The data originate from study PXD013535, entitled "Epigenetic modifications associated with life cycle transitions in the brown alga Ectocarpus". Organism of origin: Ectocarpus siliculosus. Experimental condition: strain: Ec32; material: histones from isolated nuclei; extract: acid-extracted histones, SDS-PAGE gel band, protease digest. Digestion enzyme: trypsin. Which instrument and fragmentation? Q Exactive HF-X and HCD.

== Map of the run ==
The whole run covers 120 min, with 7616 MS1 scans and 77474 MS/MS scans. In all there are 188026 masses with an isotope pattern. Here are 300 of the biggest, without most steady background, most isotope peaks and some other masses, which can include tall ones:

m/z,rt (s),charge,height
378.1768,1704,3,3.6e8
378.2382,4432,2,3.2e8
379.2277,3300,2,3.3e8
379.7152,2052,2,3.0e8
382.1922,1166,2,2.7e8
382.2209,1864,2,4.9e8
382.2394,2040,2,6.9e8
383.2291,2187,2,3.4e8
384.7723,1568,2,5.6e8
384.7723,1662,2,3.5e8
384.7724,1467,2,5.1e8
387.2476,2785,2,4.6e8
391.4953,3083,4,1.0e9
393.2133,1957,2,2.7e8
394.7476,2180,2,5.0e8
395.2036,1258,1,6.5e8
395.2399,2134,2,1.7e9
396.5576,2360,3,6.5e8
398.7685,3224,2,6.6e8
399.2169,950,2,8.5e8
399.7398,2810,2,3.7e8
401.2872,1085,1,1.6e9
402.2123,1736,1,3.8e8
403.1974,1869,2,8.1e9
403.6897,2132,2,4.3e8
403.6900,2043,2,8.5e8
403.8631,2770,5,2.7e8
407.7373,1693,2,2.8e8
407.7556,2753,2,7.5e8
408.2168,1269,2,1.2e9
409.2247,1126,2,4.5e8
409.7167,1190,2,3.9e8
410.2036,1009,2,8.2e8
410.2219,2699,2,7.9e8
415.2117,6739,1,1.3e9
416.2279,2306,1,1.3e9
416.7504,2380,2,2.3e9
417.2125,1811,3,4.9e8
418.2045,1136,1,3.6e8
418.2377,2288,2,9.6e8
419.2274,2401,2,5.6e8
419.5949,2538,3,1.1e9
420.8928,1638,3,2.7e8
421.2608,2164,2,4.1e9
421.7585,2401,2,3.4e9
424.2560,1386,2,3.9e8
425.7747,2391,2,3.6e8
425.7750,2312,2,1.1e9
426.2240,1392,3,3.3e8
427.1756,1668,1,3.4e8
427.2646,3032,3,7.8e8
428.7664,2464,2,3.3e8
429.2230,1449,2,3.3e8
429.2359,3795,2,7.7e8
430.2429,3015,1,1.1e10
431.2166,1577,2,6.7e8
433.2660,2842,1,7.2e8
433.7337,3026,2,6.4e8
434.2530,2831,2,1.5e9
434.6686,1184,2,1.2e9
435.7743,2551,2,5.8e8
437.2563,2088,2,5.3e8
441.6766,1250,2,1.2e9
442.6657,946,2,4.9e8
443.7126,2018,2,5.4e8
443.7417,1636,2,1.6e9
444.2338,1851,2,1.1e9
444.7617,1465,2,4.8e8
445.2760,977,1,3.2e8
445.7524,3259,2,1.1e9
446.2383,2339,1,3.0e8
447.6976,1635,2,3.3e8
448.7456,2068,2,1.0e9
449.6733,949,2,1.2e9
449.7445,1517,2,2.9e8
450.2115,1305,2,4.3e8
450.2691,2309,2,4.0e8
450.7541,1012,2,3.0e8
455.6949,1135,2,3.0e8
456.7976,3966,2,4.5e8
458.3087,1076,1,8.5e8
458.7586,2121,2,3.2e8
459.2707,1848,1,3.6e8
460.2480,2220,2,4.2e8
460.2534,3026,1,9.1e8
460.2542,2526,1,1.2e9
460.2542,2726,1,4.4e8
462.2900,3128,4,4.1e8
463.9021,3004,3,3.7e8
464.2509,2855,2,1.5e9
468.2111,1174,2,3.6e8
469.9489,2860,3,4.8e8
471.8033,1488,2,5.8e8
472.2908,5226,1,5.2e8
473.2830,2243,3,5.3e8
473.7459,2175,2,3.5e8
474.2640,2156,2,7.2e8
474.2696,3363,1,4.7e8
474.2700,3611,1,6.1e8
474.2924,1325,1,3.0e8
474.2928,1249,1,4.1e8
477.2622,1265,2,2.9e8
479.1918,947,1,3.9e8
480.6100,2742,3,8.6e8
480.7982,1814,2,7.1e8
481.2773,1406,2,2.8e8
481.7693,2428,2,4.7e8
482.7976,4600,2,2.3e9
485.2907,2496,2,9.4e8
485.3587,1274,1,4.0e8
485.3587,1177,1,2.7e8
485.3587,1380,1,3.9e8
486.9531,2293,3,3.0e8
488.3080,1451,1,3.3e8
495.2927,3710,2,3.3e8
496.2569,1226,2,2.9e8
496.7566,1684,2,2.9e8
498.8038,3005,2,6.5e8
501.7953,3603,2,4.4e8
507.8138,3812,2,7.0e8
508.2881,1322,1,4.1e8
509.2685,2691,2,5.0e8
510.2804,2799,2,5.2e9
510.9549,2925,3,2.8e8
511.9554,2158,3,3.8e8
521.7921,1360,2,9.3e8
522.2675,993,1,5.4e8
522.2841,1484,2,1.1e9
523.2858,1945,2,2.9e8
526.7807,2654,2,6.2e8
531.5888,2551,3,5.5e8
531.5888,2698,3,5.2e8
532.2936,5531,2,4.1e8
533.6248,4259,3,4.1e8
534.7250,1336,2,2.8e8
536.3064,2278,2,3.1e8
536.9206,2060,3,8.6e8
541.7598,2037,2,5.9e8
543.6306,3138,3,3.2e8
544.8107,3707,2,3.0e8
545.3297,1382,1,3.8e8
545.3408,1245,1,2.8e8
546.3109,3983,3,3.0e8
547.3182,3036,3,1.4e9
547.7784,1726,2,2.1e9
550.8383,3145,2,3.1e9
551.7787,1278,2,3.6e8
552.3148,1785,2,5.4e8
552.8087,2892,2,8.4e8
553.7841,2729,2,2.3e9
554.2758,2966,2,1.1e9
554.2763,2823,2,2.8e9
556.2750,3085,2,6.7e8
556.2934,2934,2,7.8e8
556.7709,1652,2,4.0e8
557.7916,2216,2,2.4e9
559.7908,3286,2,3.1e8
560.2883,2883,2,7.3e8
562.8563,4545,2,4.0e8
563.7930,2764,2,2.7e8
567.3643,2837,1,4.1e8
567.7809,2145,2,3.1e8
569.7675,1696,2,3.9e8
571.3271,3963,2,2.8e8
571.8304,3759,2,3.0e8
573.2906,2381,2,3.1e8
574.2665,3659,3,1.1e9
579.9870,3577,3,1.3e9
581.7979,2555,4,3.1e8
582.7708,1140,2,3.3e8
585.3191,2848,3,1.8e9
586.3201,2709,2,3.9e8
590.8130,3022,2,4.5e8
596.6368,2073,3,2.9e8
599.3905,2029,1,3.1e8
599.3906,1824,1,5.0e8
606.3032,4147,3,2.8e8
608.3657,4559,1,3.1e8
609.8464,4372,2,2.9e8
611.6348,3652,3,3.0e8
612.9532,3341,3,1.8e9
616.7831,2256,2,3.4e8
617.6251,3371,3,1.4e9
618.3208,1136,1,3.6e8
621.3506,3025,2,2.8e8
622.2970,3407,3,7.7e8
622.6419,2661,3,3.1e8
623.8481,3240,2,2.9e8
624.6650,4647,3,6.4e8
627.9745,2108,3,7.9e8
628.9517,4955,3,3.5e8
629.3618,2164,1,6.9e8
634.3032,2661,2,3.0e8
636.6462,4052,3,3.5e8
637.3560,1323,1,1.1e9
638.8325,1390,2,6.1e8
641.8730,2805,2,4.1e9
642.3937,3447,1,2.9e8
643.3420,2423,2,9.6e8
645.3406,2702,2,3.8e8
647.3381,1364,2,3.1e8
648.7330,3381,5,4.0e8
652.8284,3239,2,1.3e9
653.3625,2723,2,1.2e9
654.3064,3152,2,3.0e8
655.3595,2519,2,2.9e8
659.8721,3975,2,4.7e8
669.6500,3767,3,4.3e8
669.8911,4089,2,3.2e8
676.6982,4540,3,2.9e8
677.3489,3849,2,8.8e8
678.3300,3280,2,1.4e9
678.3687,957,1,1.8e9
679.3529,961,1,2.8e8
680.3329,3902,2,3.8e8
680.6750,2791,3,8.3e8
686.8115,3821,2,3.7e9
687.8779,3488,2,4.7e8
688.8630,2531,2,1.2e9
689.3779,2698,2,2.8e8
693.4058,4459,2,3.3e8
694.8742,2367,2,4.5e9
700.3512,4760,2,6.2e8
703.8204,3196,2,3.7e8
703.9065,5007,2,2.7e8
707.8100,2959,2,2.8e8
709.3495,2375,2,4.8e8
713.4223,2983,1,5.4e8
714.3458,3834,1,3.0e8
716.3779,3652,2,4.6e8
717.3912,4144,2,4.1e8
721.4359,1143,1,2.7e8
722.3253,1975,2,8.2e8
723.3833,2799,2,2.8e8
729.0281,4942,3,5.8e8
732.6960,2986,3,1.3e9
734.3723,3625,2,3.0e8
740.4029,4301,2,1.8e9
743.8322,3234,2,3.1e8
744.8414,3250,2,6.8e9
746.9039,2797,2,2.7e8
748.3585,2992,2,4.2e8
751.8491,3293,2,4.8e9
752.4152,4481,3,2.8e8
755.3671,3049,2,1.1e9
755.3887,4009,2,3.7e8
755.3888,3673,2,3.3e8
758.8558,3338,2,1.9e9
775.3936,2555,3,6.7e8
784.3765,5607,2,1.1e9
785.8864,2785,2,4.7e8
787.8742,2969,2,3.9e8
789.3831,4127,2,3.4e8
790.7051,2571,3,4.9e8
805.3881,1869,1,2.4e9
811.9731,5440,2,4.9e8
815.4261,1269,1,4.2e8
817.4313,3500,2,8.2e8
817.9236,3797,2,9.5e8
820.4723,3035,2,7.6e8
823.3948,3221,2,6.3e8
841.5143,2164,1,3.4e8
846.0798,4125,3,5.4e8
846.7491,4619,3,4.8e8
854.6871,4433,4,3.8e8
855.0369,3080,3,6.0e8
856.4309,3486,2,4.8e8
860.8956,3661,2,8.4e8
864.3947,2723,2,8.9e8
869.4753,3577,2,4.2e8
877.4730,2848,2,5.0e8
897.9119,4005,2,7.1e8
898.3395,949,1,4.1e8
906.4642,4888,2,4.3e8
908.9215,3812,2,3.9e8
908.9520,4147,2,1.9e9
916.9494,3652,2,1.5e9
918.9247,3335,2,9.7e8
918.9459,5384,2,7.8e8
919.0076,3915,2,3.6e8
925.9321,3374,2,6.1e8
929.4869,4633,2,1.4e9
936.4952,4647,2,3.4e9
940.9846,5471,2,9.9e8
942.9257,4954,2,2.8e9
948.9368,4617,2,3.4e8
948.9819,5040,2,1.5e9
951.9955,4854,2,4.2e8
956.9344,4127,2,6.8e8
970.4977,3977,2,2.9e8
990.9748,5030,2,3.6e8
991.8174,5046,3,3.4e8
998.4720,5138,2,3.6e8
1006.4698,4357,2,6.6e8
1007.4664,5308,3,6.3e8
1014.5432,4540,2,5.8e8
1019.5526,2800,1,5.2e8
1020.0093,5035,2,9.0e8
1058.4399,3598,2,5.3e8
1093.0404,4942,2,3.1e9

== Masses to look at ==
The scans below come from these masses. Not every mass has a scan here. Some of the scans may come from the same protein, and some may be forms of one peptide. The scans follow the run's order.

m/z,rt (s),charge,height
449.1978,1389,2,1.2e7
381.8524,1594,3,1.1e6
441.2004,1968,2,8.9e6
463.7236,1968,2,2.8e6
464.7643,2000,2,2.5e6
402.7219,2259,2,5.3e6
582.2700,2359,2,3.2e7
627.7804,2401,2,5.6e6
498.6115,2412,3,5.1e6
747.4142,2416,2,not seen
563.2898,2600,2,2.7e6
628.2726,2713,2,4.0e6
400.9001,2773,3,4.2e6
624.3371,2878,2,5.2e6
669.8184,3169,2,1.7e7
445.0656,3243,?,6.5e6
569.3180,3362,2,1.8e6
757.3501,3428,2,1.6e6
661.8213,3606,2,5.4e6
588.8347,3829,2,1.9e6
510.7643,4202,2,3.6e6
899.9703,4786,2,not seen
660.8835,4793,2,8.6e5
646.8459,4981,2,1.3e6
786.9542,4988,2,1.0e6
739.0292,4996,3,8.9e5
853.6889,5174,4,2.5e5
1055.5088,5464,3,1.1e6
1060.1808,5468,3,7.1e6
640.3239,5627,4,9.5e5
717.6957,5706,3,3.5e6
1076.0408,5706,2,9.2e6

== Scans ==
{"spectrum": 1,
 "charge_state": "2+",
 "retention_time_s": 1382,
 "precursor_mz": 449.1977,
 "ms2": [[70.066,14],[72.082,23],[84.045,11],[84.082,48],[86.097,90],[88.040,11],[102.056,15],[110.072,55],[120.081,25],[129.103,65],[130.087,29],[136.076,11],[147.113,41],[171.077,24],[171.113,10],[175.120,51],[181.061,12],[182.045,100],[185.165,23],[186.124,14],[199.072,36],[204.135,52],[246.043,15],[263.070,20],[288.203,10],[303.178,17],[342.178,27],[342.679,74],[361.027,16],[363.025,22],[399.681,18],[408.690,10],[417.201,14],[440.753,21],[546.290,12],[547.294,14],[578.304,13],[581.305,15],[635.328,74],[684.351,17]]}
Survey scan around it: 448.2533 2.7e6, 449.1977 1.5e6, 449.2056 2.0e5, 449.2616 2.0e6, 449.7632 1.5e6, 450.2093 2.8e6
Peak labels:
imm Q-NH3: 84.05
a1: 88.04
imm F: 120.08
y1: 175.12
b2-CH4SO: 199.07
b2: 263.07
y2: 303.18
precursor-CH4SO++: 417.20
y4: 578.30
y5: 635.33
Candidate peptides:
  DM[Oxidation]GQFQR 0.98
Source protein: Catalase alternative name: imm downregulated 7 (IDW7) (CAT, D7G6S2)

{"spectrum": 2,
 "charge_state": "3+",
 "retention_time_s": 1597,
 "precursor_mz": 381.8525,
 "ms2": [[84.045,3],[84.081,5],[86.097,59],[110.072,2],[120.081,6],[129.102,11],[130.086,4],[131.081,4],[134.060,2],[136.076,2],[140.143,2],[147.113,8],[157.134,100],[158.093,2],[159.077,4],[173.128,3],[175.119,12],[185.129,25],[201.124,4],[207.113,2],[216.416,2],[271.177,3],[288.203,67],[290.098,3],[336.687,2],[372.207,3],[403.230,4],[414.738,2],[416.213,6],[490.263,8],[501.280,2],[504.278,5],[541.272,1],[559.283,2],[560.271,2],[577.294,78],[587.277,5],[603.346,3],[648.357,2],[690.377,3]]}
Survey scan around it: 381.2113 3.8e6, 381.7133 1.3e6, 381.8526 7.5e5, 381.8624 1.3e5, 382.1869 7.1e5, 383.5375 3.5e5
Peak labels: no ion series assigned
Candidate peptides: no reliable match

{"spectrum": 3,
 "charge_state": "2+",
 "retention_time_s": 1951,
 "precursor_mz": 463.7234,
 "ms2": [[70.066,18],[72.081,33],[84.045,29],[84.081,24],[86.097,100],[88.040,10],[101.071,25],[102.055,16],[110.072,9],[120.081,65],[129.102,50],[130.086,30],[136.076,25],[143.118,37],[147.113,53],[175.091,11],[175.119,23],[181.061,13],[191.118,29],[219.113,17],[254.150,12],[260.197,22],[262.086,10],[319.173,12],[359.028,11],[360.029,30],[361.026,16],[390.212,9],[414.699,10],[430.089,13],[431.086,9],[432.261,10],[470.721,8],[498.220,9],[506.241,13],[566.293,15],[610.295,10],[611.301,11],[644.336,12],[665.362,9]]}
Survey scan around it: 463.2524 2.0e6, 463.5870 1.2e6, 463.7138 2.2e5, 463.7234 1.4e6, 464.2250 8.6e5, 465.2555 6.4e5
Peak labels:
imm E-H2O: 84.05
imm L/I: 86.10
imm E: 102.06
imm F: 120.08
y1: 175.12
a2: 191.12
b2: 219.11
y3: 319.17
y4: 432.26
y6-CH4SO: 644.34
Candidate peptides:
  FAEM[Oxidation]LSGR 0.99
Source protein: Acyl-coenzyme A dehydrogenase (Esi_0182_0007, D8LGX1)

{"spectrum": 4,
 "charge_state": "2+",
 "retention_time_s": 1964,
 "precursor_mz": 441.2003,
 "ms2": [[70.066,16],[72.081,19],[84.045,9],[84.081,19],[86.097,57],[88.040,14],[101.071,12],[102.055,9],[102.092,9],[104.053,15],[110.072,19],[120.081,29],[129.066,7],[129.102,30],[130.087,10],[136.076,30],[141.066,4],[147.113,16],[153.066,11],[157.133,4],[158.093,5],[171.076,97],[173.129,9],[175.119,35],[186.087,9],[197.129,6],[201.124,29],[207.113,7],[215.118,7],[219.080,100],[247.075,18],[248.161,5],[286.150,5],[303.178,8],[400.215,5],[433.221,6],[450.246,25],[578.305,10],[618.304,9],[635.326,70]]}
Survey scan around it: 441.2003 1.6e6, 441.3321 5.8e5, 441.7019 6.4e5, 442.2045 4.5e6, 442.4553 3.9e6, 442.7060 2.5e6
Compared with scan 1, the neutral mass is about 15.99 Da lighter. Shared peaks include scan 1's y1, y2, y4 and y5. Moved by the same mass: that scan's b2 to 247.08.
Peak labels:
imm Q-NH3: 84.05
a1: 88.04
imm Q: 101.07
imm M: 104.05
imm F: 120.08
y1-NH3: 158.09
y1: 175.12
internal-GQ: 186.09
a2: 219.08
b2: 247.08
y2-NH3: 286.15
y2: 303.18
y3-NH3: 433.22
y3: 450.25
y4: 578.31
y5-NH3: 618.30
y5: 635.33
Candidate peptides:
  DMGQFQR 0.99
Source protein: Catalase alternative name: imm downregulated 7 (IDW7) (CAT, D7G6S2)

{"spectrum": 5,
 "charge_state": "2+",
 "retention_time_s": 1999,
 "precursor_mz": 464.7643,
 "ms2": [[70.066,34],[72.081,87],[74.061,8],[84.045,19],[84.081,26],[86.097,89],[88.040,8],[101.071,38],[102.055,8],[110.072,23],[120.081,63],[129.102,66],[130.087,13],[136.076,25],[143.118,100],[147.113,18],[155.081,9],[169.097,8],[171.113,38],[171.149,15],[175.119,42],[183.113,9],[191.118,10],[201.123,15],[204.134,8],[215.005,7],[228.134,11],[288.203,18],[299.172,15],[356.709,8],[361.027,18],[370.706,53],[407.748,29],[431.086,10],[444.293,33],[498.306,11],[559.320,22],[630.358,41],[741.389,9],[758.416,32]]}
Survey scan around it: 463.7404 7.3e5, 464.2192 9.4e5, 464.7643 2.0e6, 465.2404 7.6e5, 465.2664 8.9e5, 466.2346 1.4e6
Peak labels:
imm V: 72.08
imm Q-NH3: 84.05
imm L/I: 86.10
imm D: 88.04
imm Q: 101.07
a2: 143.12
b2: 171.11
y1: 175.12
internal-VQ: 228.13
y2: 288.20
b3: 299.17
y7-H2O++: 370.71
y4: 444.29
y5: 559.32
y6: 630.36
y7-NH3: 741.39
y7: 758.42
Candidate peptides:
  AVQADGVLR 0.99
Source protein: Acyl-coenzyme A dehydrogenase (Esi_0182_0007, D8LGX1)

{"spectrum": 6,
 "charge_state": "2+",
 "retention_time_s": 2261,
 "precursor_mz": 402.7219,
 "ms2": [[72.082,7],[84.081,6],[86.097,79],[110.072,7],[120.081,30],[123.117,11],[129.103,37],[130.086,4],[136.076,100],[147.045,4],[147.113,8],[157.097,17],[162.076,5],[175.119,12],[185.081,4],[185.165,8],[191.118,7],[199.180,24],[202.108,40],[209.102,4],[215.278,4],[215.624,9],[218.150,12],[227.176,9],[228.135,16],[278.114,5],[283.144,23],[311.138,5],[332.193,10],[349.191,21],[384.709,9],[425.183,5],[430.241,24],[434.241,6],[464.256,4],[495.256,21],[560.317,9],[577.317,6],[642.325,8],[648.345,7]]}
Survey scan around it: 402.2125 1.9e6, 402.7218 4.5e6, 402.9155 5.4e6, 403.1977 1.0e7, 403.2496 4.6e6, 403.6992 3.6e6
Peak labels:
imm V: 72.08
imm F: 120.08
a2: 129.10
b2: 157.10
y1: 175.12
y4++: 215.62
b3: 228.14
y4: 430.24
y6: 648.35
Candidate peptides:
  GVAFPTGR 0.30
  something unlisted 0.70
Source protein: Acyl-coenzyme A dehydrogenase (Esi_0182_0007, D8LGX1), if the peptide is right

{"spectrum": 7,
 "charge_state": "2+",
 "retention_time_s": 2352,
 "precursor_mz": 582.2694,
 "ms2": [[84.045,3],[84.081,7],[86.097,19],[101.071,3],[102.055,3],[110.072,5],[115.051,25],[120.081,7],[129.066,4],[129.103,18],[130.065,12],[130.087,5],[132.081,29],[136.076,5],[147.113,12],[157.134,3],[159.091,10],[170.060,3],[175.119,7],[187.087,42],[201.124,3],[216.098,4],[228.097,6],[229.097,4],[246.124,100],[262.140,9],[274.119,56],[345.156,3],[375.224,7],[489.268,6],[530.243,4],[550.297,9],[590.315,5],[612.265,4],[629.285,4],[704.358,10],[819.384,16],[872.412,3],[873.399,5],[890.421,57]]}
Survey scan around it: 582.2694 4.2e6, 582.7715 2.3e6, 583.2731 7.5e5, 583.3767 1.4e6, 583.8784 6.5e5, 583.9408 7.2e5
Peak labels:
imm K-NH3: 84.08
imm L/I: 86.10
y1-H2O: 129.10
y1-NH3: 130.09
y1: 147.11
imm W: 159.09
internal-NT: 216.10
a2: 246.12
y2: 262.14
b2: 274.12
b3: 345.16
y3: 375.22
y4: 489.27
y9-NH3++: 530.24
y5: 590.32
y6: 704.36
y7: 819.38
y8-H2O: 872.41
y8-NH3: 873.40
y8: 890.42
Candidate peptides:
  SWADNTNLDK 0.99
Source protein: Catalase alternative name: imm downregulated 7 (IDW7) (CAT, D7G6S2)

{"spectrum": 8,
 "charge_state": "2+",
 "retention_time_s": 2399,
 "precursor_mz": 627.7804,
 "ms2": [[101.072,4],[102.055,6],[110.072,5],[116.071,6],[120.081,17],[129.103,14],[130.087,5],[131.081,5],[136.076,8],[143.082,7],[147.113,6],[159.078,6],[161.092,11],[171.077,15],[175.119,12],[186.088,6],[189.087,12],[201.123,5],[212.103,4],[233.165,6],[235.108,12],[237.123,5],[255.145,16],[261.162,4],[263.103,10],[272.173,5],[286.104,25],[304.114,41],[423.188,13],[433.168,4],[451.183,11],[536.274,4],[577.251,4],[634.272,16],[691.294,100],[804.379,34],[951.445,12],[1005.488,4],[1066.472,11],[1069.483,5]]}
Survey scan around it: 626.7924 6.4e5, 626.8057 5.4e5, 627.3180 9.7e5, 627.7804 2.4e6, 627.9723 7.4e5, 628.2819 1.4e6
Peak labels:
imm F: 120.08
a2: 161.09
b2-H2O: 171.08
y1: 175.12
b2: 189.09
internal-FL-CO: 233.17
internal-DF-CO: 235.11
internal-FL: 261.16
internal-DF: 263.10
b3-H2O: 286.10
b3: 304.11
a4: 423.19
b4-H2O: 433.17
b4: 451.18
y5: 577.25
y6: 634.27
y7: 691.29
y8: 804.38
y9: 951.45
y10: 1066.47
Candidate peptides:
  STDFLGGC[Carbamidomethyl]NGAR 0.99
Source protein: Catalase alternative name: imm downregulated 7 (IDW7) (CAT, D7G6S2)

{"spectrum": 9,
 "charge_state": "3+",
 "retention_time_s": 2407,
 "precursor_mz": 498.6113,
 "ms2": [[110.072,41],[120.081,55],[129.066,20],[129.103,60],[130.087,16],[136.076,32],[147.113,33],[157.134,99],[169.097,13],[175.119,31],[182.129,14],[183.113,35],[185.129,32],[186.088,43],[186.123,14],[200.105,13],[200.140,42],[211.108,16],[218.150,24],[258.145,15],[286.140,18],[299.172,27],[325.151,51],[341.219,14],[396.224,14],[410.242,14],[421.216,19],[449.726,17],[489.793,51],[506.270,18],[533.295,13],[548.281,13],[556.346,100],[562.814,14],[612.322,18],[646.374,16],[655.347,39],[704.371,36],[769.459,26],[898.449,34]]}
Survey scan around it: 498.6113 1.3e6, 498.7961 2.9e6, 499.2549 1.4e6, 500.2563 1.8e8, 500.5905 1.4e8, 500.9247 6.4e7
Peak labels:
imm H: 110.07
a2: 157.13
y1: 175.12
b2: 185.13
internal-LGQ: 299.17
y8++: 421.22
y9++: 449.73
y10++: 506.27
y5: 548.28
y11++: 562.81
y13++: 655.35
y7: 704.37
y9: 898.45
Candidate peptides:
  ALGQIIGHGVANSTR 0.99
Source protein: Acyl-coenzyme A dehydrogenase (Esi_0182_0007, D8LGX1)

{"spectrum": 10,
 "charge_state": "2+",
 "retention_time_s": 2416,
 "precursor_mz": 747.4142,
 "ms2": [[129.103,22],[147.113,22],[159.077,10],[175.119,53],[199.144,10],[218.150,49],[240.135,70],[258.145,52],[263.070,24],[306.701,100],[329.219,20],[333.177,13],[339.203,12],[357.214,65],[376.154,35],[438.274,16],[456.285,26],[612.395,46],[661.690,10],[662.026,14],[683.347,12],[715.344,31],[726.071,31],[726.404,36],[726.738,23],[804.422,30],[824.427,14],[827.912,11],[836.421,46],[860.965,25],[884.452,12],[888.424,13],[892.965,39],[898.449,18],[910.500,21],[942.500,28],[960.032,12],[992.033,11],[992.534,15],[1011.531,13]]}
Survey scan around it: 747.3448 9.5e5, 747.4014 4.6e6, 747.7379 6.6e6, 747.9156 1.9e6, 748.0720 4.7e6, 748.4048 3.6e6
Peak labels:
y1: 175.12
y9: 898.45
y10: 1011.53
Candidate peptides:
  ALGQIIGHGVANSTR 0.60
  TGVVVDFSTVGATLK 0.20
  something unlisted 0.20
More than one peptide fits the precursor and some of the fragments.
Source protein: Acyl-coenzyme A dehydrogenase (Esi_0182_0007, D8LGX1), if the peptide is right
Probable second peptide in the scan: ASVVVIGATNRPNSM[Oxidation]DPALRR, charge 3, m/z 747.40; its peaks: b2 159.08, b3 258.15, b4 357.21, b5 456.29, y5 612.40

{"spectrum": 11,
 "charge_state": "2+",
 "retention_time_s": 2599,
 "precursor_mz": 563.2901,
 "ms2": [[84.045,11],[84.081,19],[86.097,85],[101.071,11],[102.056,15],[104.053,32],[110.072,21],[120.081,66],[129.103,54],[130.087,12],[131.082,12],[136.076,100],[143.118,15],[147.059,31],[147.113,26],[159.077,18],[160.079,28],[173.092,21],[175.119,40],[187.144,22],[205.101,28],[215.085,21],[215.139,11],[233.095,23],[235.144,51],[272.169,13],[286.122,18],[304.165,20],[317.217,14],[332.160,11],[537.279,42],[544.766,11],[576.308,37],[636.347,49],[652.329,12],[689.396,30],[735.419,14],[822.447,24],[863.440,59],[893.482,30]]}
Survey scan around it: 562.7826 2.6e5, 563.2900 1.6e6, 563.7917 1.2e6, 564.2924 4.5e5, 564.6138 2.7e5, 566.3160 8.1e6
Peak labels:
imm M: 104.05
imm Y: 136.08
y1: 175.12
a2: 205.10
b2-H2O: 215.09
b2: 233.10
b3-H2O: 286.12
y5: 537.28
y6: 636.35
y7: 735.42
y8: 822.45
y9: 893.48
Candidate peptides:
  MTASVVGAYAR 0.99
Source protein: Acyl-coenzyme A dehydrogenase (Esi_0182_0007, D8LGX1)

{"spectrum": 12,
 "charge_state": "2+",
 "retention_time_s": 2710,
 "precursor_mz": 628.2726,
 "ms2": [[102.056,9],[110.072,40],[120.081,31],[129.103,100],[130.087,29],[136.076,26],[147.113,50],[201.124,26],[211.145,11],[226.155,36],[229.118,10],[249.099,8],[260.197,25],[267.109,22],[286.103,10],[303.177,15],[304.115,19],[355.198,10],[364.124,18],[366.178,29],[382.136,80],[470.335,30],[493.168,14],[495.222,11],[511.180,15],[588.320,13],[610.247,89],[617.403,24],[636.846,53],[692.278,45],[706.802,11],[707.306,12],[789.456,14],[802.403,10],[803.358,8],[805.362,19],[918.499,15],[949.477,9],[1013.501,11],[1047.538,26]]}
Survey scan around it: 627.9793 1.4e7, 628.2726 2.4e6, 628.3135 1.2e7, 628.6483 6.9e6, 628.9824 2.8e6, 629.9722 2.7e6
Relative to scan 8, this peptide measures about 0.98 Da heavier. Recurring here: scan 8's b3. Moved by the same mass: that scan's y7 to 692.28, y8 to 805.36.
Peak labels:
imm F: 120.08
b3-H2O: 286.10
y3: 303.18
b3: 304.12
y7: 692.28
y8: 805.36
Candidate peptides:
  STDFLGGC[Carbamidomethyl]N[Deamidated]GAR 0.80
  something unlisted 0.20
Source protein: Catalase alternative name: imm downregulated 7 (IDW7) (CAT, D7G6S2), if the peptide is right

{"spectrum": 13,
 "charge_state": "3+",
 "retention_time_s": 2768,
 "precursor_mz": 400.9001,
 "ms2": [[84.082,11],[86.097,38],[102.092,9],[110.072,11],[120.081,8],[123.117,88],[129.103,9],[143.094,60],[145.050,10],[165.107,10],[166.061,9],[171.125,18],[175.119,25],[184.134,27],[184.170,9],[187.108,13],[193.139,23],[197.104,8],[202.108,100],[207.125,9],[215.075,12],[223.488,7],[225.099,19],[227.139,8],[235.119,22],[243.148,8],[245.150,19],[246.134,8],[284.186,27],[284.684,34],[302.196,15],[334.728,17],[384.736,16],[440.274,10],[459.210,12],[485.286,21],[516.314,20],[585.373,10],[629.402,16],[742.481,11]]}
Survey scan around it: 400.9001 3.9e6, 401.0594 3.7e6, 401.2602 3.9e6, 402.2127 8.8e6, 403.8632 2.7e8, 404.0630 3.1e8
Peak labels:
imm L/I: 86.10
imm H: 110.07
y1: 175.12
a2: 197.10
b2: 225.10
y7++: 440.27
b4: 459.21
y4: 516.31
y5: 629.40
y6: 742.48
Candidate peptides:
  SHPHLLDIIR 0.99
Source protein: Acyl-coenzyme A dehydrogenase (Esi_0182_0007, D8LGX1)

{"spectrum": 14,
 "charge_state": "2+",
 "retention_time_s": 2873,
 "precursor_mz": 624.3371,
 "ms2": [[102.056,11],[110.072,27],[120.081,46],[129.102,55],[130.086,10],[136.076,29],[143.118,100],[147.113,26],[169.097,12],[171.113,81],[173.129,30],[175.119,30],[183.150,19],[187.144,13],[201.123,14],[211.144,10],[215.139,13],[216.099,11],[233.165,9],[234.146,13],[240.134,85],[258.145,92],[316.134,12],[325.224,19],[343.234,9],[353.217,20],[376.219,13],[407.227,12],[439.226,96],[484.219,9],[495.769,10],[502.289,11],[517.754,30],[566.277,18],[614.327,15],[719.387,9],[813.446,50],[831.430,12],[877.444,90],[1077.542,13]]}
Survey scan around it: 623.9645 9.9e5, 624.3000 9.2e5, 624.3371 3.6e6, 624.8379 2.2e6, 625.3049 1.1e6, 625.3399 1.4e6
Peak labels:
y1-H2O: 129.10
y1-NH3: 130.09
a2: 143.12
y1: 147.11
internal-PA: 169.10
b2: 171.11
internal-IS-CO: 173.13
internal-LP-CO: 183.15
internal-IS: 201.12
internal-LP: 211.14
y2: 234.15
b3-H2O: 240.13
b3: 258.15
internal-PAM[Oxidation]: 316.13
b4-H2O: 353.22
y4: 376.22
y9-CH4SO++: 407.23
y9++: 439.23
y10++: 495.77
y9-CH4SO: 813.45
y9: 877.44
Candidate peptides:
  GISLPAM[Oxidation]SVAASK 0.99
Source protein: Acyl-coenzyme A dehydrogenase (Esi_0182_0007, D8LGX1)

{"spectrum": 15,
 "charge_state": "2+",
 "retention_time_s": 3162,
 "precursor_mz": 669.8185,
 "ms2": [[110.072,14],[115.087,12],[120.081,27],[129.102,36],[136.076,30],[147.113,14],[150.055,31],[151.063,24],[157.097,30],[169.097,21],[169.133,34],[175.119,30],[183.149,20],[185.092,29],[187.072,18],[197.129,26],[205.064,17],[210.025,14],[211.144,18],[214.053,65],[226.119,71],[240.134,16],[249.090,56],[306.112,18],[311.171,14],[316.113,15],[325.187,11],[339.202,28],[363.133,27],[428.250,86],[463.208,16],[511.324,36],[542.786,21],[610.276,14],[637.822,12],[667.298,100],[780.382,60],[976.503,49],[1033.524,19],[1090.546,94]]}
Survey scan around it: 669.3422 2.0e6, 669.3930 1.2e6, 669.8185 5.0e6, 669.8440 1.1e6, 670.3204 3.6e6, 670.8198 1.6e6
Peak labels:
imm F: 120.08
y1: 175.12
b2-CH4SO: 185.09
b2: 249.09
b3: 306.11
internal-GGPV: 311.17
b4: 363.13
y4: 463.21
y5: 610.28
precursor-CH4SO++: 637.82
y6: 667.30
y7: 780.38
y9: 976.50
y10: 1033.52
y11: 1090.55
Candidate peptides:
  TM[Oxidation]GGPVLGFC[Carbamidomethyl]AGR 0.99
Source protein: Catalase alternative name: imm downregulated 7 (IDW7) (CAT, D7G6S2)

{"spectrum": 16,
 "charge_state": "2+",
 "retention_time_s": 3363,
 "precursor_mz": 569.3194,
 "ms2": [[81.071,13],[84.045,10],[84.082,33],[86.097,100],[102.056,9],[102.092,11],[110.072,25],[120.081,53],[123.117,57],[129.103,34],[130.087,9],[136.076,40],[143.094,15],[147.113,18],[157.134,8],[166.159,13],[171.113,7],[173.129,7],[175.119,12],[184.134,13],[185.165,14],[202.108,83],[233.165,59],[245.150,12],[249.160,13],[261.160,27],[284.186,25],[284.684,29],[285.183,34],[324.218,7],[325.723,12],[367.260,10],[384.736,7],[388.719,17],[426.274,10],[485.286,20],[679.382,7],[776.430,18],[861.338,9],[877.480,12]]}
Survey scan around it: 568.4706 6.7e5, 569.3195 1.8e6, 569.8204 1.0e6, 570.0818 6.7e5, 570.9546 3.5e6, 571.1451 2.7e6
Peak labels:
imm K-NH3: 84.08
imm L/I: 86.10
imm F: 120.08
y1-H2O: 129.10
y1-NH3: 130.09
imm Y: 136.08
y1: 147.11
a2: 233.17
b2: 261.16
y7++: 388.72
y6: 679.38
y7: 776.43
y8: 877.48
Candidate peptides:
  FITPAYNLAK 0.80
  something unlisted 0.20
Source protein: Acyl-coenzyme A dehydrogenase (Esi_0182_0007, D8LGX1), if the peptide is right

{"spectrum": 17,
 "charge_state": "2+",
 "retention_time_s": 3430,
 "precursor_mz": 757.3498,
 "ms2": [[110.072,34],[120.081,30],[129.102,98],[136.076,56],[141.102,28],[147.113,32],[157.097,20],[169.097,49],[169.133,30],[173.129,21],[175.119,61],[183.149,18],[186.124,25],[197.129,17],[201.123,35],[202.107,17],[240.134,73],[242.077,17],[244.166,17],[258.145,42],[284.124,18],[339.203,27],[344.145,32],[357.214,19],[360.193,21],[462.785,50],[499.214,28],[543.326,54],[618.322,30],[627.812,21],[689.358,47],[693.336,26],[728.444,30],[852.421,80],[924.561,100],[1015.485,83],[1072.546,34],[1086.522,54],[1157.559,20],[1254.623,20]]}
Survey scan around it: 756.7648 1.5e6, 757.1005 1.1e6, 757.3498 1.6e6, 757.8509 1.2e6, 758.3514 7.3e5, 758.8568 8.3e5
Peak labels:
imm Y: 136.08
y1: 175.12
internal-PAA: 240.13
b3-H2O: 242.08
internal-DPA: 284.12
b6: 499.21
y5: 618.32
y11++: 627.81
y6: 689.36
y7: 852.42
y8: 1015.49
y9: 1086.52
y10: 1157.56
y11: 1254.62
Candidate peptides:
  GSDPAAYYASQLDR 0.99
Source protein: Acyl-coenzyme A dehydrogenase (Esi_0182_0007, D8LGX1)
Probable second peptide in the scan: GVTVIDM[Oxidation]KSPISVPVGKPTLGR, charge 3, m/z 756.43; its peaks: b2 157.10, b3 258.15, b4 357.21, y5 543.33, y7 728.44, y9 924.56

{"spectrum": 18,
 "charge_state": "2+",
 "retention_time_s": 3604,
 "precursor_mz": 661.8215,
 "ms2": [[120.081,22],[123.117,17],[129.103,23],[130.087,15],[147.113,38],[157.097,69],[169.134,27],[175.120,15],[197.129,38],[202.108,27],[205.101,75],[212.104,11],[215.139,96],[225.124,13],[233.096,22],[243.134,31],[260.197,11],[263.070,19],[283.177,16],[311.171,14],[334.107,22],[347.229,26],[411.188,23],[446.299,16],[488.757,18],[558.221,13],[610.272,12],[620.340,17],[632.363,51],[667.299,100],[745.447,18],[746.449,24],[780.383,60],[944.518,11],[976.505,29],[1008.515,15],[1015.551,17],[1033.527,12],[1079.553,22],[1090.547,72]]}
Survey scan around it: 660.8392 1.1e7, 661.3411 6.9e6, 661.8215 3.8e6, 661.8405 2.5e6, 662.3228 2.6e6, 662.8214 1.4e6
Against scan 15, the neutral mass is about 15.99 Da lighter. Shared peaks include scan 15's y1, y5, y6, y7, y9, y10 and y11. Moved by the same mass: that scan's b2 to 233.10.
Peak labels:
imm F: 120.08
y1: 175.12
a2: 205.10
internal-GGP: 212.10
b2: 233.10
internal-GGPV: 311.17
y9++: 488.76
y5: 610.27
y6: 667.30
y7: 780.38
y9: 976.51
y10: 1033.53
y11: 1090.55
Candidate peptides:
  TMGGPVLGFC[Carbamidomethyl]AGR 0.99
Source protein: Catalase alternative name: imm downregulated 7 (IDW7) (CAT, D7G6S2)
Probable second peptide in the scan: ELADM[Oxidation]IGEVSIK, charge 2, m/z 660.84; its peaks: y1 147.11, b2 243.13, y2 260.20, y3 347.23, y4 446.30, y6 632.36, y7 745.45

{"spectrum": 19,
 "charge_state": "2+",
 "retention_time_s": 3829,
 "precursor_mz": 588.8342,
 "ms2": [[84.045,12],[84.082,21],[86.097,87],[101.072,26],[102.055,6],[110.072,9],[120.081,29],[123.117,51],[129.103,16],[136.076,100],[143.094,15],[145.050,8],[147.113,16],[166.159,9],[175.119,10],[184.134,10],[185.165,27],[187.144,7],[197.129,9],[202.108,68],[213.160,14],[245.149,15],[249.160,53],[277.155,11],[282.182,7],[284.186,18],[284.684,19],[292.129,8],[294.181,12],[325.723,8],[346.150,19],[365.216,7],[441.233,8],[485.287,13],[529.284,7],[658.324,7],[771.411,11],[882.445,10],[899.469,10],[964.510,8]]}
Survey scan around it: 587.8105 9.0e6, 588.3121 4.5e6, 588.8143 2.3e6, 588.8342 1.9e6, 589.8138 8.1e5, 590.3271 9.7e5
Peak labels:
imm Q-NH3: 84.05
imm K-NH3: 84.08
imm L/I: 86.10
imm Q: 101.07
imm F: 120.08
y1-H2O: 129.10
y1: 147.11
a2: 185.17
b2: 213.16
b3-H2O: 282.18
b8-H2O: 771.41
y9: 964.51
Candidate peptides:
  VLSVFDGALQK 0.60
  something unlisted 0.40
Source protein: NADH:ubiquinone reductase (non-electrogenic) (NDA, D8LQI8), if the peptide is right

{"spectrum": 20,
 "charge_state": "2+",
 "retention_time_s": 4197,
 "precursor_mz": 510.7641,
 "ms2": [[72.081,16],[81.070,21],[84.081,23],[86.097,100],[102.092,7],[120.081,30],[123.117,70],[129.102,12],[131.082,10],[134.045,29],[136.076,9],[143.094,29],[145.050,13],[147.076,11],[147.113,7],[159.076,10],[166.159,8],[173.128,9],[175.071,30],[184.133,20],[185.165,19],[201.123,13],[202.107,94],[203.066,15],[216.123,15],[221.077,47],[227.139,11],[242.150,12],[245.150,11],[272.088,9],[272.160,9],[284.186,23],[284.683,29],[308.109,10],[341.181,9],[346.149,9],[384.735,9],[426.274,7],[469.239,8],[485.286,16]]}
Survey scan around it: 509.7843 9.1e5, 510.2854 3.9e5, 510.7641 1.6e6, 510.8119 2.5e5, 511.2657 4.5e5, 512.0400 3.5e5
Peak labels:
imm L/I: 86.10
a2: 131.08
y1: 134.05
b2: 159.08
y2-H2O: 203.07
y2: 221.08
b3: 272.16
y3: 308.11
b5-H2O: 469.24
Candidate peptides:
  SAIQSILSSD 0.99
Source protein: Catalase alternative name: imm downregulated 7 (IDW7) (CAT, D7G6S2)

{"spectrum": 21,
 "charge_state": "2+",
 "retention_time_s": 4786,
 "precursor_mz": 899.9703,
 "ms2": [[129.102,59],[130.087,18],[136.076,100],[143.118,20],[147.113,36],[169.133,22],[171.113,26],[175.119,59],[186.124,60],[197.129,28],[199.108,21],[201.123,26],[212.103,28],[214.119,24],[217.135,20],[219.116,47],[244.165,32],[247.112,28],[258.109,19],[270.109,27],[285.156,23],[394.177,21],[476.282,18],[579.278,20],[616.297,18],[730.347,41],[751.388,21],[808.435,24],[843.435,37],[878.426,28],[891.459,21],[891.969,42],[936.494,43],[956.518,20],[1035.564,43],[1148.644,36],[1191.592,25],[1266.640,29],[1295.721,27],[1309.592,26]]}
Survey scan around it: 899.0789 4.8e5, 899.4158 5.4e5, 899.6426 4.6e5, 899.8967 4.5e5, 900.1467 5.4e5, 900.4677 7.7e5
Peak labels:
imm Y: 136.08
y1: 175.12
b3-H2O: 258.11
y7: 808.44
precursor-NH3++: 891.46
y8: 936.49
y9: 1035.56
y10: 1148.64
y11: 1295.72
Candidate peptides:
  STSDLFLVQSNLYGVR 0.90
Source protein: UTP--glucose-1-phosphate uridylyltransferase (Esi_0144_0004, D7FKF0)

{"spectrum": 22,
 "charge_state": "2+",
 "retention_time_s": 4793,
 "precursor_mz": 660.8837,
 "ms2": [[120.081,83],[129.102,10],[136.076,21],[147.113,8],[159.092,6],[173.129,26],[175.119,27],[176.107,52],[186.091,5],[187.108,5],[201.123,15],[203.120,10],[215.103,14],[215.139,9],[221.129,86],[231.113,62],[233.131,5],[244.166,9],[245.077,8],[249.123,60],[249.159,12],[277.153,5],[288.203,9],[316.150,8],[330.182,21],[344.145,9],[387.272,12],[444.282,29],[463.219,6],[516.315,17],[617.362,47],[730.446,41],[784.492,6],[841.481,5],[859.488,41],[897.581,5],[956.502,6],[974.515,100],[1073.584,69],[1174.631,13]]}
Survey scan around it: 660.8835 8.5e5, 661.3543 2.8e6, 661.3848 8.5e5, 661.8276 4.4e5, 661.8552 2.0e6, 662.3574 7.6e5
Peak labels:
y1-H2O: 129.10
imm Y: 136.08
y1: 147.11
a2: 249.16
b2: 277.15
y4: 444.28
y7: 784.49
b7-H2O: 859.49
y8: 897.58
Candidate peptides:
  LYM[Oxidation]INLIPSLK 0.90
Source protein: U2 small nuclear ribonucleoprotein A (RU2A, D8LSC4)
Probable second peptide in the scan: FTVDELTEVIR, charge 2, m/z 661.35; its peaks: y1 175.12, b2 249.12, y2 288.20, y3 387.27, b4 463.22, y4 516.32, y5 617.36, y6 730.45, y8 974.52, y9 1073.58, y10 1174.63

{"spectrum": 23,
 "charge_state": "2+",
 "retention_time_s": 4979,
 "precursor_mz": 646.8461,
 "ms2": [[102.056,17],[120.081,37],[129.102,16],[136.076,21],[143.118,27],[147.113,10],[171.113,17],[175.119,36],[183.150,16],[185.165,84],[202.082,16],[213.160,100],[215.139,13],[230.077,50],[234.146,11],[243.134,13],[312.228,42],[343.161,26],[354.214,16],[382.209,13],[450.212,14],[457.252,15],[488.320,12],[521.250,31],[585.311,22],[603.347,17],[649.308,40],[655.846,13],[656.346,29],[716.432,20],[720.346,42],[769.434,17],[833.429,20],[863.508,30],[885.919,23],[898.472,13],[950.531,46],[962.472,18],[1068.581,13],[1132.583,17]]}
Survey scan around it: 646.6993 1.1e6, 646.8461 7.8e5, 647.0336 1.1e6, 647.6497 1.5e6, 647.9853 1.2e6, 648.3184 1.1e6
Peak labels:
imm F: 120.08
y1: 175.12
a2: 202.08
b2: 230.08
b3: 343.16
y4: 488.32
y5: 603.35
y6: 716.43
y7: 863.51
y8: 950.53
Candidate peptides:
  NDLSFLDLTVR 0.99
Source protein: UTP--glucose-1-phosphate uridylyltransferase (Esi_0144_0004, D7FKF0)
Probable second peptide in the scan: LVVIGGGPIGLELAQAM[Oxidation]QR, charge 3, m/z 646.70; its peaks: b2 213.16, b3 312.23, y3 450.21, y4 521.25, y5 649.31, y6 720.35, y7 833.43, y8 962.47, y10 1132.58

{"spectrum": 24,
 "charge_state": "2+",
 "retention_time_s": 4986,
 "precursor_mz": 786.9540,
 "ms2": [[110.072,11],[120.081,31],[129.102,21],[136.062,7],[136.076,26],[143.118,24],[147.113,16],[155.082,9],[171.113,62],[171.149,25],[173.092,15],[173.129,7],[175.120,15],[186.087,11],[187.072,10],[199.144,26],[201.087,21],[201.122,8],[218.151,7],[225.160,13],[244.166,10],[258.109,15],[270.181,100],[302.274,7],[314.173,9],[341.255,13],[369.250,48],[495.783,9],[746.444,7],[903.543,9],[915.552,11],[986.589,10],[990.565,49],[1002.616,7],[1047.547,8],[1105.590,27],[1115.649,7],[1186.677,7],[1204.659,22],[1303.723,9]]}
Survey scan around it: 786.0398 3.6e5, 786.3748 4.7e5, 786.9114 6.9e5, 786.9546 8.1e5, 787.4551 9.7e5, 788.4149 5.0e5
Peak labels:
imm F: 120.08
y1-H2O: 129.10
a2: 143.12
y1: 147.11
b2: 171.11
internal-VV-CO: 171.15
internal-VV: 199.14
y2-NH3: 201.12
y2: 218.15
b3: 270.18
internal-VVD: 314.17
a4: 341.26
b4: 369.25
y10++: 495.78
y8: 746.44
y10: 990.57
y11: 1105.59
y12: 1204.66
y13: 1303.72
Candidate peptides:
  AVVVVDPFSSGALLAK 0.99
Source protein: ATP-grasp domain-containing protein (Esi_0332_0013, D7FXU1)

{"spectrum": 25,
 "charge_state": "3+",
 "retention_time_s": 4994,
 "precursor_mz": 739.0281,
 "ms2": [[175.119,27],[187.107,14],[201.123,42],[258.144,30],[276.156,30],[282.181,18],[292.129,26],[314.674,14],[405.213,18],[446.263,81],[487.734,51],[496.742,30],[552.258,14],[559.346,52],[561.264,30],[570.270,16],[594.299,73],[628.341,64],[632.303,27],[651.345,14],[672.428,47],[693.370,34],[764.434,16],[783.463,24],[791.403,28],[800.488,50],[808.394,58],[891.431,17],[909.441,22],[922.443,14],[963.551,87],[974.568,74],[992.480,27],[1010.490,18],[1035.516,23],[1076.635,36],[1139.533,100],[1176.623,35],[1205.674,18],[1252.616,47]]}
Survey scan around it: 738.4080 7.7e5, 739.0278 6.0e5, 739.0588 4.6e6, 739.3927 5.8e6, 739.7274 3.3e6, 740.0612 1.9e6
Peak labels: no ion series assigned
Candidate peptides: no reliable match
Several fragments fit a peptide of similar m/z: RGPPADVDTTELYQILGIEK, charge 3, m/z 739.06; its peaks: y2 276.16, y4 446.26, y5 559.35, b6 594.30, y6 672.43, b7 693.37, y7 800.49, b8 808.39, b9 909.44, y8 963.55, b10 1010.49, y9 1076.64, b11 1139.53, y10 1205.67, b12 1252.62

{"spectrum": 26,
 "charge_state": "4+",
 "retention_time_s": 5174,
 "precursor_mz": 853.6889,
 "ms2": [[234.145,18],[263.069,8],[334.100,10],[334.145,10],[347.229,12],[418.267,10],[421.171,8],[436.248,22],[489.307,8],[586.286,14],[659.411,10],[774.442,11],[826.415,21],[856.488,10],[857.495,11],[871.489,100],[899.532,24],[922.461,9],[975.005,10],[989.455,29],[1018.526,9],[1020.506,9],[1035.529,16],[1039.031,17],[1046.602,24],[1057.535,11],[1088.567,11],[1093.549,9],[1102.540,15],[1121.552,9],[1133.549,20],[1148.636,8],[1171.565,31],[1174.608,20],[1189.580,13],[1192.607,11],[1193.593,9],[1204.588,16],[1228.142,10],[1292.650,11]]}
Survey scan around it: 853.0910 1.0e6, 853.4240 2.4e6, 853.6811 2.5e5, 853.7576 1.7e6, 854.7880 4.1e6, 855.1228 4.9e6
Peak labels:
y22++: 1192.61
y23++: 1228.14
y24++: 1292.65
Candidate peptides:
  ISATEAAALEAGTIGFDRDIFDGTASLQSLKDK 0.60
  something unlisted 0.40
Source protein: Acyl-coenzyme A dehydrogenase (Esi_0182_0007, D8LGX1), if the peptide is right

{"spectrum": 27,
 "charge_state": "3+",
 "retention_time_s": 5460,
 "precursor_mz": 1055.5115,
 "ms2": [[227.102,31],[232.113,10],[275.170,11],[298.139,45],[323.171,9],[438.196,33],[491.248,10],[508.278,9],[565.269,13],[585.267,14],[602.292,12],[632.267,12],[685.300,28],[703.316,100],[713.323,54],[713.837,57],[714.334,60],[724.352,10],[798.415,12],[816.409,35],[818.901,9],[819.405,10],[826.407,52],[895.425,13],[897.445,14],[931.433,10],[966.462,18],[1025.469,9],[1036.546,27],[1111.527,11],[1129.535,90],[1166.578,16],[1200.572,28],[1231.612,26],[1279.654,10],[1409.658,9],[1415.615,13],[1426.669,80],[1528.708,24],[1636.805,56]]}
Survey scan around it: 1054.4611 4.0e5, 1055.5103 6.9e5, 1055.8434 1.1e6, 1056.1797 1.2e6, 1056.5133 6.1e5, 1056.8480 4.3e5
Peak labels:
internal-PE: 227.10
a2: 232.11
y3: 275.17
internal-PEA: 298.14
internal-PPQ: 323.17
internal-PPQD: 438.20
y5: 491.25
internal-PLPEA: 508.28
y11++: 565.27
internal-PPQDF: 585.27
b6: 632.27
b7-H2O: 685.30
internal-PPQDFQ: 713.32
y14++: 713.84
y14++ isotope: 714.33
y8: 816.41
y16++: 818.90
y16++ isotope: 819.41
y9: 931.43
b10: 1025.47
y11-H2O: 1111.53
y11: 1129.54
y12: 1200.57
y23++: 1231.61
b13: 1415.62
y14: 1426.67
b14: 1528.71
y16: 1636.81
Candidate peptides:
  C[Carbamidomethyl]VGTDVAPPQDFQLPLPEAPTDLPDTDGAK 0.90
Source protein: Catalase alternative name: imm downregulated 7 (IDW7) (CAT, D7G6S2)

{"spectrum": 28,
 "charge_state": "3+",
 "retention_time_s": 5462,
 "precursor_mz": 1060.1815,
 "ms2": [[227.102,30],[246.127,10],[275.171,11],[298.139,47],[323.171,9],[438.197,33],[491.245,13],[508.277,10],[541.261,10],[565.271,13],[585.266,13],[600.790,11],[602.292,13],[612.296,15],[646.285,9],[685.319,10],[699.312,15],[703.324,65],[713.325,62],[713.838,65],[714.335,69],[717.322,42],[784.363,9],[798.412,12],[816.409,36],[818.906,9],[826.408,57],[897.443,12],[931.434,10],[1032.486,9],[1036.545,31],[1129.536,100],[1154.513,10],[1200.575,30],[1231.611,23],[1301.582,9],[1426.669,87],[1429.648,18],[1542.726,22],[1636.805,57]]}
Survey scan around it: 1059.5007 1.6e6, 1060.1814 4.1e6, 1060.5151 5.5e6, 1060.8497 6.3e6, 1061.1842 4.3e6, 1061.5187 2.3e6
Relative to scan 27, this peptide measures about 14.01 Da heavier. Recurring here: scan 27's y11, y11++, y12, y14, y14++, y16, y16++ and y23++. Shifted by that mass: that scan's b6 to 646.29, b13 to 1429.65, b14 to 1542.73.
Peak labels:
internal-PE: 227.10
y5++: 246.13
y3: 275.17
internal-PEA: 298.14
internal-PPQ: 323.17
internal-PPQD: 438.20
y5: 491.25
internal-PLPEA: 508.28
y11++: 565.27
internal-PPQDF: 585.27
y12++: 600.79
b6: 646.29
y7-H2O: 685.32
b7-H2O: 699.31
y7: 703.32
internal-PPQDFQ: 713.33
y14++: 713.84
y14++ isotope: 714.34
b7: 717.32
y8: 816.41
y16++: 818.91
y9: 931.43
y10: 1032.49
y11: 1129.54
b11: 1154.51
y12: 1200.58
y23++: 1231.61
b12: 1301.58
y14: 1426.67
b13: 1429.65
b14: 1542.73
y16: 1636.81
Candidate peptides:
  C[Propionamide]VGTDVAPPQDFQLPLPEAPTDLPDTDGAK 0.70
  something unlisted 0.30
Source protein: Catalase alternative name: imm downregulated 7 (IDW7) (CAT, D7G6S2), if the peptide is right

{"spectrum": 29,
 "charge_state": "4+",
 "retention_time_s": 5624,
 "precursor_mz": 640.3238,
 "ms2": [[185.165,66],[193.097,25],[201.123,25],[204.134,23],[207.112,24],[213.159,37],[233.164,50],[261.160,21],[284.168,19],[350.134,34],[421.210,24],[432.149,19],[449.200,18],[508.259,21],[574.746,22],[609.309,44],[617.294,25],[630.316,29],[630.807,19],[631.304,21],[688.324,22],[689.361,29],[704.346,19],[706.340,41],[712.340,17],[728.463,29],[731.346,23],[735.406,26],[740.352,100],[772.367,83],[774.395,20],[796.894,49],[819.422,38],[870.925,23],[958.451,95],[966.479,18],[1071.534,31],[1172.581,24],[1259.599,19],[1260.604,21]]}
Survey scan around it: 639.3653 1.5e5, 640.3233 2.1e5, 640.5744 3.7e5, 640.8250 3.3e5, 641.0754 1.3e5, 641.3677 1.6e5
Peak labels:
internal-VL-CO: 185.17
internal-LS: 201.12
a2: 207.11
internal-VL: 213.16
internal-LF-CO: 233.16
internal-LF: 261.16
y2: 284.17
b3: 350.13
a4: 421.21
b4: 449.20
y4: 508.26
y5: 609.31
y10++: 630.32
b6-H2O: 631.30
b7-H2O: 688.32
b7: 706.34
y12-H2O++: 731.35
y12++: 740.35
y6: 772.37
y13++: 796.89
b8: 819.42
y7: 958.45
b9: 966.48
y8: 1071.53
y9: 1172.58
y10: 1259.60
y10 isotope: 1260.60
Candidate peptides:
  YADVLSGLFLGYSTLWYTSHHK 0.99
Source protein: Acyl-coenzyme A dehydrogenase (Esi_0182_0007, D8LGX1)

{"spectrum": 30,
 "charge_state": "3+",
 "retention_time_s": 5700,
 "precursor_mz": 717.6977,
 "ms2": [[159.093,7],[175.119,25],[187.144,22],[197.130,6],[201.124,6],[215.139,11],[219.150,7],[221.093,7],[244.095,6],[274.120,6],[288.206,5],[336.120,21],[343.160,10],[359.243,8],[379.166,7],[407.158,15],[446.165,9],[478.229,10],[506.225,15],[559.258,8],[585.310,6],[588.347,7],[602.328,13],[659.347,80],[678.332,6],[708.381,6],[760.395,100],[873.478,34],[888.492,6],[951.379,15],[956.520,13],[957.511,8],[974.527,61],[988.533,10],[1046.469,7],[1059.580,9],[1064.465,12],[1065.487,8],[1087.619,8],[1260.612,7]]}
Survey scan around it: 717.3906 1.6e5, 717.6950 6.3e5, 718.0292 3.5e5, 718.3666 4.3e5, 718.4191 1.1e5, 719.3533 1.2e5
Peak labels:
imm W: 159.09
y1: 175.12
internal-IT-CO: 187.14
internal-IT-H2O: 197.13
internal-IT: 215.14
b2: 221.09
internal-NE: 244.10
internal-SW: 274.12
y2: 288.21
b3: 336.12
internal-GDAV: 343.16
y3: 359.24
b4: 407.16
internal-SWGD: 446.17
a5: 478.23
b5: 506.23
y5: 602.33
y6: 659.35
y7: 760.40
y8: 873.48
b9: 951.38
y9-H2O: 956.52
y9-NH3: 957.51
y9: 974.53
b10-H2O: 1046.47
b10: 1064.47
y10: 1087.62
Candidate peptides:
  YGDAVSWGDLITLTGNEAIR 0.99
Source protein: Catalase alternative name: imm downregulated 7 (IDW7) (CAT, D7G6S2)

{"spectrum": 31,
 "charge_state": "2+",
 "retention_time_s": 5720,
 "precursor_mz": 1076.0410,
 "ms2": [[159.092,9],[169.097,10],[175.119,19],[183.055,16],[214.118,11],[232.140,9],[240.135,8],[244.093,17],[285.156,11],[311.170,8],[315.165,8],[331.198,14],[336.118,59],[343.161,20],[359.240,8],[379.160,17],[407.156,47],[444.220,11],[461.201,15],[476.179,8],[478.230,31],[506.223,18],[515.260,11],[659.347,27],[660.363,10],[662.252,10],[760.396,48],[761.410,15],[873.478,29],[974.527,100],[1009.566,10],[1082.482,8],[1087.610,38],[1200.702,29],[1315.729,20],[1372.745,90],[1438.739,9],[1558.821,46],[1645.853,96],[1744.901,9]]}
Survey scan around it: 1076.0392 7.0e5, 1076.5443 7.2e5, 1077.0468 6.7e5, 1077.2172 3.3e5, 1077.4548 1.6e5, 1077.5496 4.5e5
The same neutral mass as scan 30, at another charge and at about the same time. Shared peaks include scan 30's b5, y1, y3, y6, y7, y8, y9 and y10.
Peak labels:
imm W: 159.09
y1: 175.12
internal-NE: 244.09
b3: 336.12
internal-GDAV: 343.16
y3: 359.24
a4: 379.16
b4: 407.16
a5: 478.23
b5: 506.22
y6: 659.35
y7: 760.40
y8: 873.48
y9: 974.53
y10: 1087.61
y11: 1200.70
y12: 1315.73
y13: 1372.75
y14: 1558.82
y15: 1645.85
Candidate peptides:
  YGDAVSWGDLITLTGNEAIR 0.99
Source protein: Catalase alternative name: imm downregulated 7 (IDW7) (CAT, D7G6S2)

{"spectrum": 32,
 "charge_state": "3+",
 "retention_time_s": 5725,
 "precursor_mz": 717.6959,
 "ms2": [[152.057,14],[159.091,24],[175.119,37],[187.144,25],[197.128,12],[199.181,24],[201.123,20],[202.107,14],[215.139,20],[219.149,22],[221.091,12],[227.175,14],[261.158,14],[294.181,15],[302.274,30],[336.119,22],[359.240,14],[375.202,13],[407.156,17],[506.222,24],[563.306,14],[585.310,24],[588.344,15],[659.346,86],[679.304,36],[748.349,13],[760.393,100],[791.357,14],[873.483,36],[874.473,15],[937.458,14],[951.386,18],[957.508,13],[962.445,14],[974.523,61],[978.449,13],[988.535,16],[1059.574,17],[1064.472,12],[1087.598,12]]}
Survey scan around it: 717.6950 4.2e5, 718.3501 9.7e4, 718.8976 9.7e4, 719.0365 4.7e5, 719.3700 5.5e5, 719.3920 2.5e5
Same neutral mass as scan 31, in a different charge state and at about the same time. Recurring here: that scan's b5, y1, y3, y6, y7, y8, y9 and y10.
Peak labels:
imm W: 159.09
y1: 175.12
internal-IT-CO: 187.14
internal-IT-H2O: 197.13
internal-LI-CO: 199.18
internal-IT: 215.14
b2: 221.09
internal-LI: 227.18
b3: 336.12
y3: 359.24
b4: 407.16
b5: 506.22
y6: 659.35
y7: 760.39
y8: 873.48
b9: 951.39
y9-NH3: 957.51
y9: 974.52
b10: 1064.47
y10: 1087.60
Candidate peptides:
  YGDAVSWGDLITLTGNEAIR 0.99
Source protein: Catalase alternative name: imm downregulated 7 (IDW7) (CAT, D7G6S2)

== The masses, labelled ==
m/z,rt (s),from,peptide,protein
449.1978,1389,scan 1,DM[Oxidation]GQFQR,CAT
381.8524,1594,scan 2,unknown,-
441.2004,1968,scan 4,DMGQFQR,CAT
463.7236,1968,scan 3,FAEM[Oxidation]LSGR,Acyl-coenzyme A dehydrogenase (D8LGX1)
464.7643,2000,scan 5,AVQADGVLR,Acyl-coenzyme A dehydrogenase (D8LGX1)
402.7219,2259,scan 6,GVAFPTGR (only a guess),"Acyl-coenzyme A dehydrogenase (D8LGX1), if the peptide is right"
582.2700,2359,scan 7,SWADNTNLDK,CAT
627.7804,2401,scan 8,STDFLGGC[Carbamidomethyl]NGAR,CAT
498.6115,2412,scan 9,ALGQIIGHGVANSTR,Acyl-coenzyme A dehydrogenase (D8LGX1)
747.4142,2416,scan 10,ALGQIIGHGVANSTR (uncertain),"Acyl-coenzyme A dehydrogenase (D8LGX1), if the peptide is right"
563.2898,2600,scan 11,MTASVVGAYAR,Acyl-coenzyme A dehydrogenase (D8LGX1)
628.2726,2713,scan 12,STDFLGGC[Carbamidomethyl]N[Deamidated]GAR (uncertain),"CAT, if the peptide is right"
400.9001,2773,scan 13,SHPHLLDIIR,Acyl-coenzyme A dehydrogenase (D8LGX1)
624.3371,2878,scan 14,GISLPAM[Oxidation]SVAASK,Acyl-coenzyme A dehydrogenase (D8LGX1)
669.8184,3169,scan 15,TM[Oxidation]GGPVLGFC[Carbamidomethyl]AGR,CAT
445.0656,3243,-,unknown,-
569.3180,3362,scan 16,FITPAYNLAK (uncertain),"Acyl-coenzyme A dehydrogenase (D8LGX1), if the peptide is right"
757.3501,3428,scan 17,GSDPAAYYASQLDR,Acyl-coenzyme A dehydrogenase (D8LGX1)
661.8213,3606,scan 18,TMGGPVLGFC[Carbamidomethyl]AGR,CAT
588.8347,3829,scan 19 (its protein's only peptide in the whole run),VLSVFDGALQK (uncertain),"NDA, if the peptide is right (rests on one peptide)"
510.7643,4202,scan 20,SAIQSILSSD,CAT
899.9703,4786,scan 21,STSDLFLVQSNLYGVR,UTP--glucose-1-phosphate uridylyltransferase (D7FKF0)
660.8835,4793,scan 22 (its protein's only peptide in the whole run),LYM[Oxidation]INLIPSLK,RU2A (rests on one peptide)
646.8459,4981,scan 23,NDLSFLDLTVR,UTP--glucose-1-phosphate uridylyltransferase (D7FKF0)
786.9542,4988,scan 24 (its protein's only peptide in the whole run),AVVVVDPFSSGALLAK,ATP-grasp domain-containing protein (D7FXU1) (rests on one peptide)
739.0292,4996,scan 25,unknown,-
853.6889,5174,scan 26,ISATEAAALEAGTIGFDRDIFDGTASLQSLKDK (uncertain),"Acyl-coenzyme A dehydrogenase (D8LGX1), if the peptide is right"
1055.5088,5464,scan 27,C[Carbamidomethyl]VGTDVAPPQDFQLPLPEAPTDLPDTDGAK,CAT
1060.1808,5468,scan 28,C[Propionamide]VGTDVAPPQDFQLPLPEAPTDLPDTDGAK (uncertain),"CAT, if the peptide is right"
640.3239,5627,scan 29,YADVLSGLFLGYSTLWYTSHHK,Acyl-coenzyme A dehydrogenase (D8LGX1)
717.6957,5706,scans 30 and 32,YGDAVSWGDLITLTGNEAIR,CAT
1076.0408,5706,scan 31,YGDAVSWGDLITLTGNEAIR,CAT

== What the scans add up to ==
- Scans 1, 4, 7, 8, 15, 18, 20, 27, 30, 31 and 32: 7 peptides of Catalase alternative name: imm downregulated 7 (IDW7) (CAT, D7G6S2). These scans cover residues 126-135, 147-179, 409-455 and 475-486 of its 508 residues. Scans 12 and 28 may belong here too.
- Scans 3, 5, 9, 11, 13, 14, 17 and 29: 8 peptides of Acyl-coenzyme A dehydrogenase (Esi_0182_0007, D8LGX1). These scans cover residues 344-367, 485-494, 508-522, 535-548, 569-598 and 698-706 of its 776 residues. Scans 6, 10, 16 and 26 may belong here too.
- Scans 21 and 23: 2 peptides of UTP--glucose-1-phosphate uridylyltransferase (Esi_0144_0004, D7FKF0). These scans cover residues 120-130 and 414-429 of its 526 residues.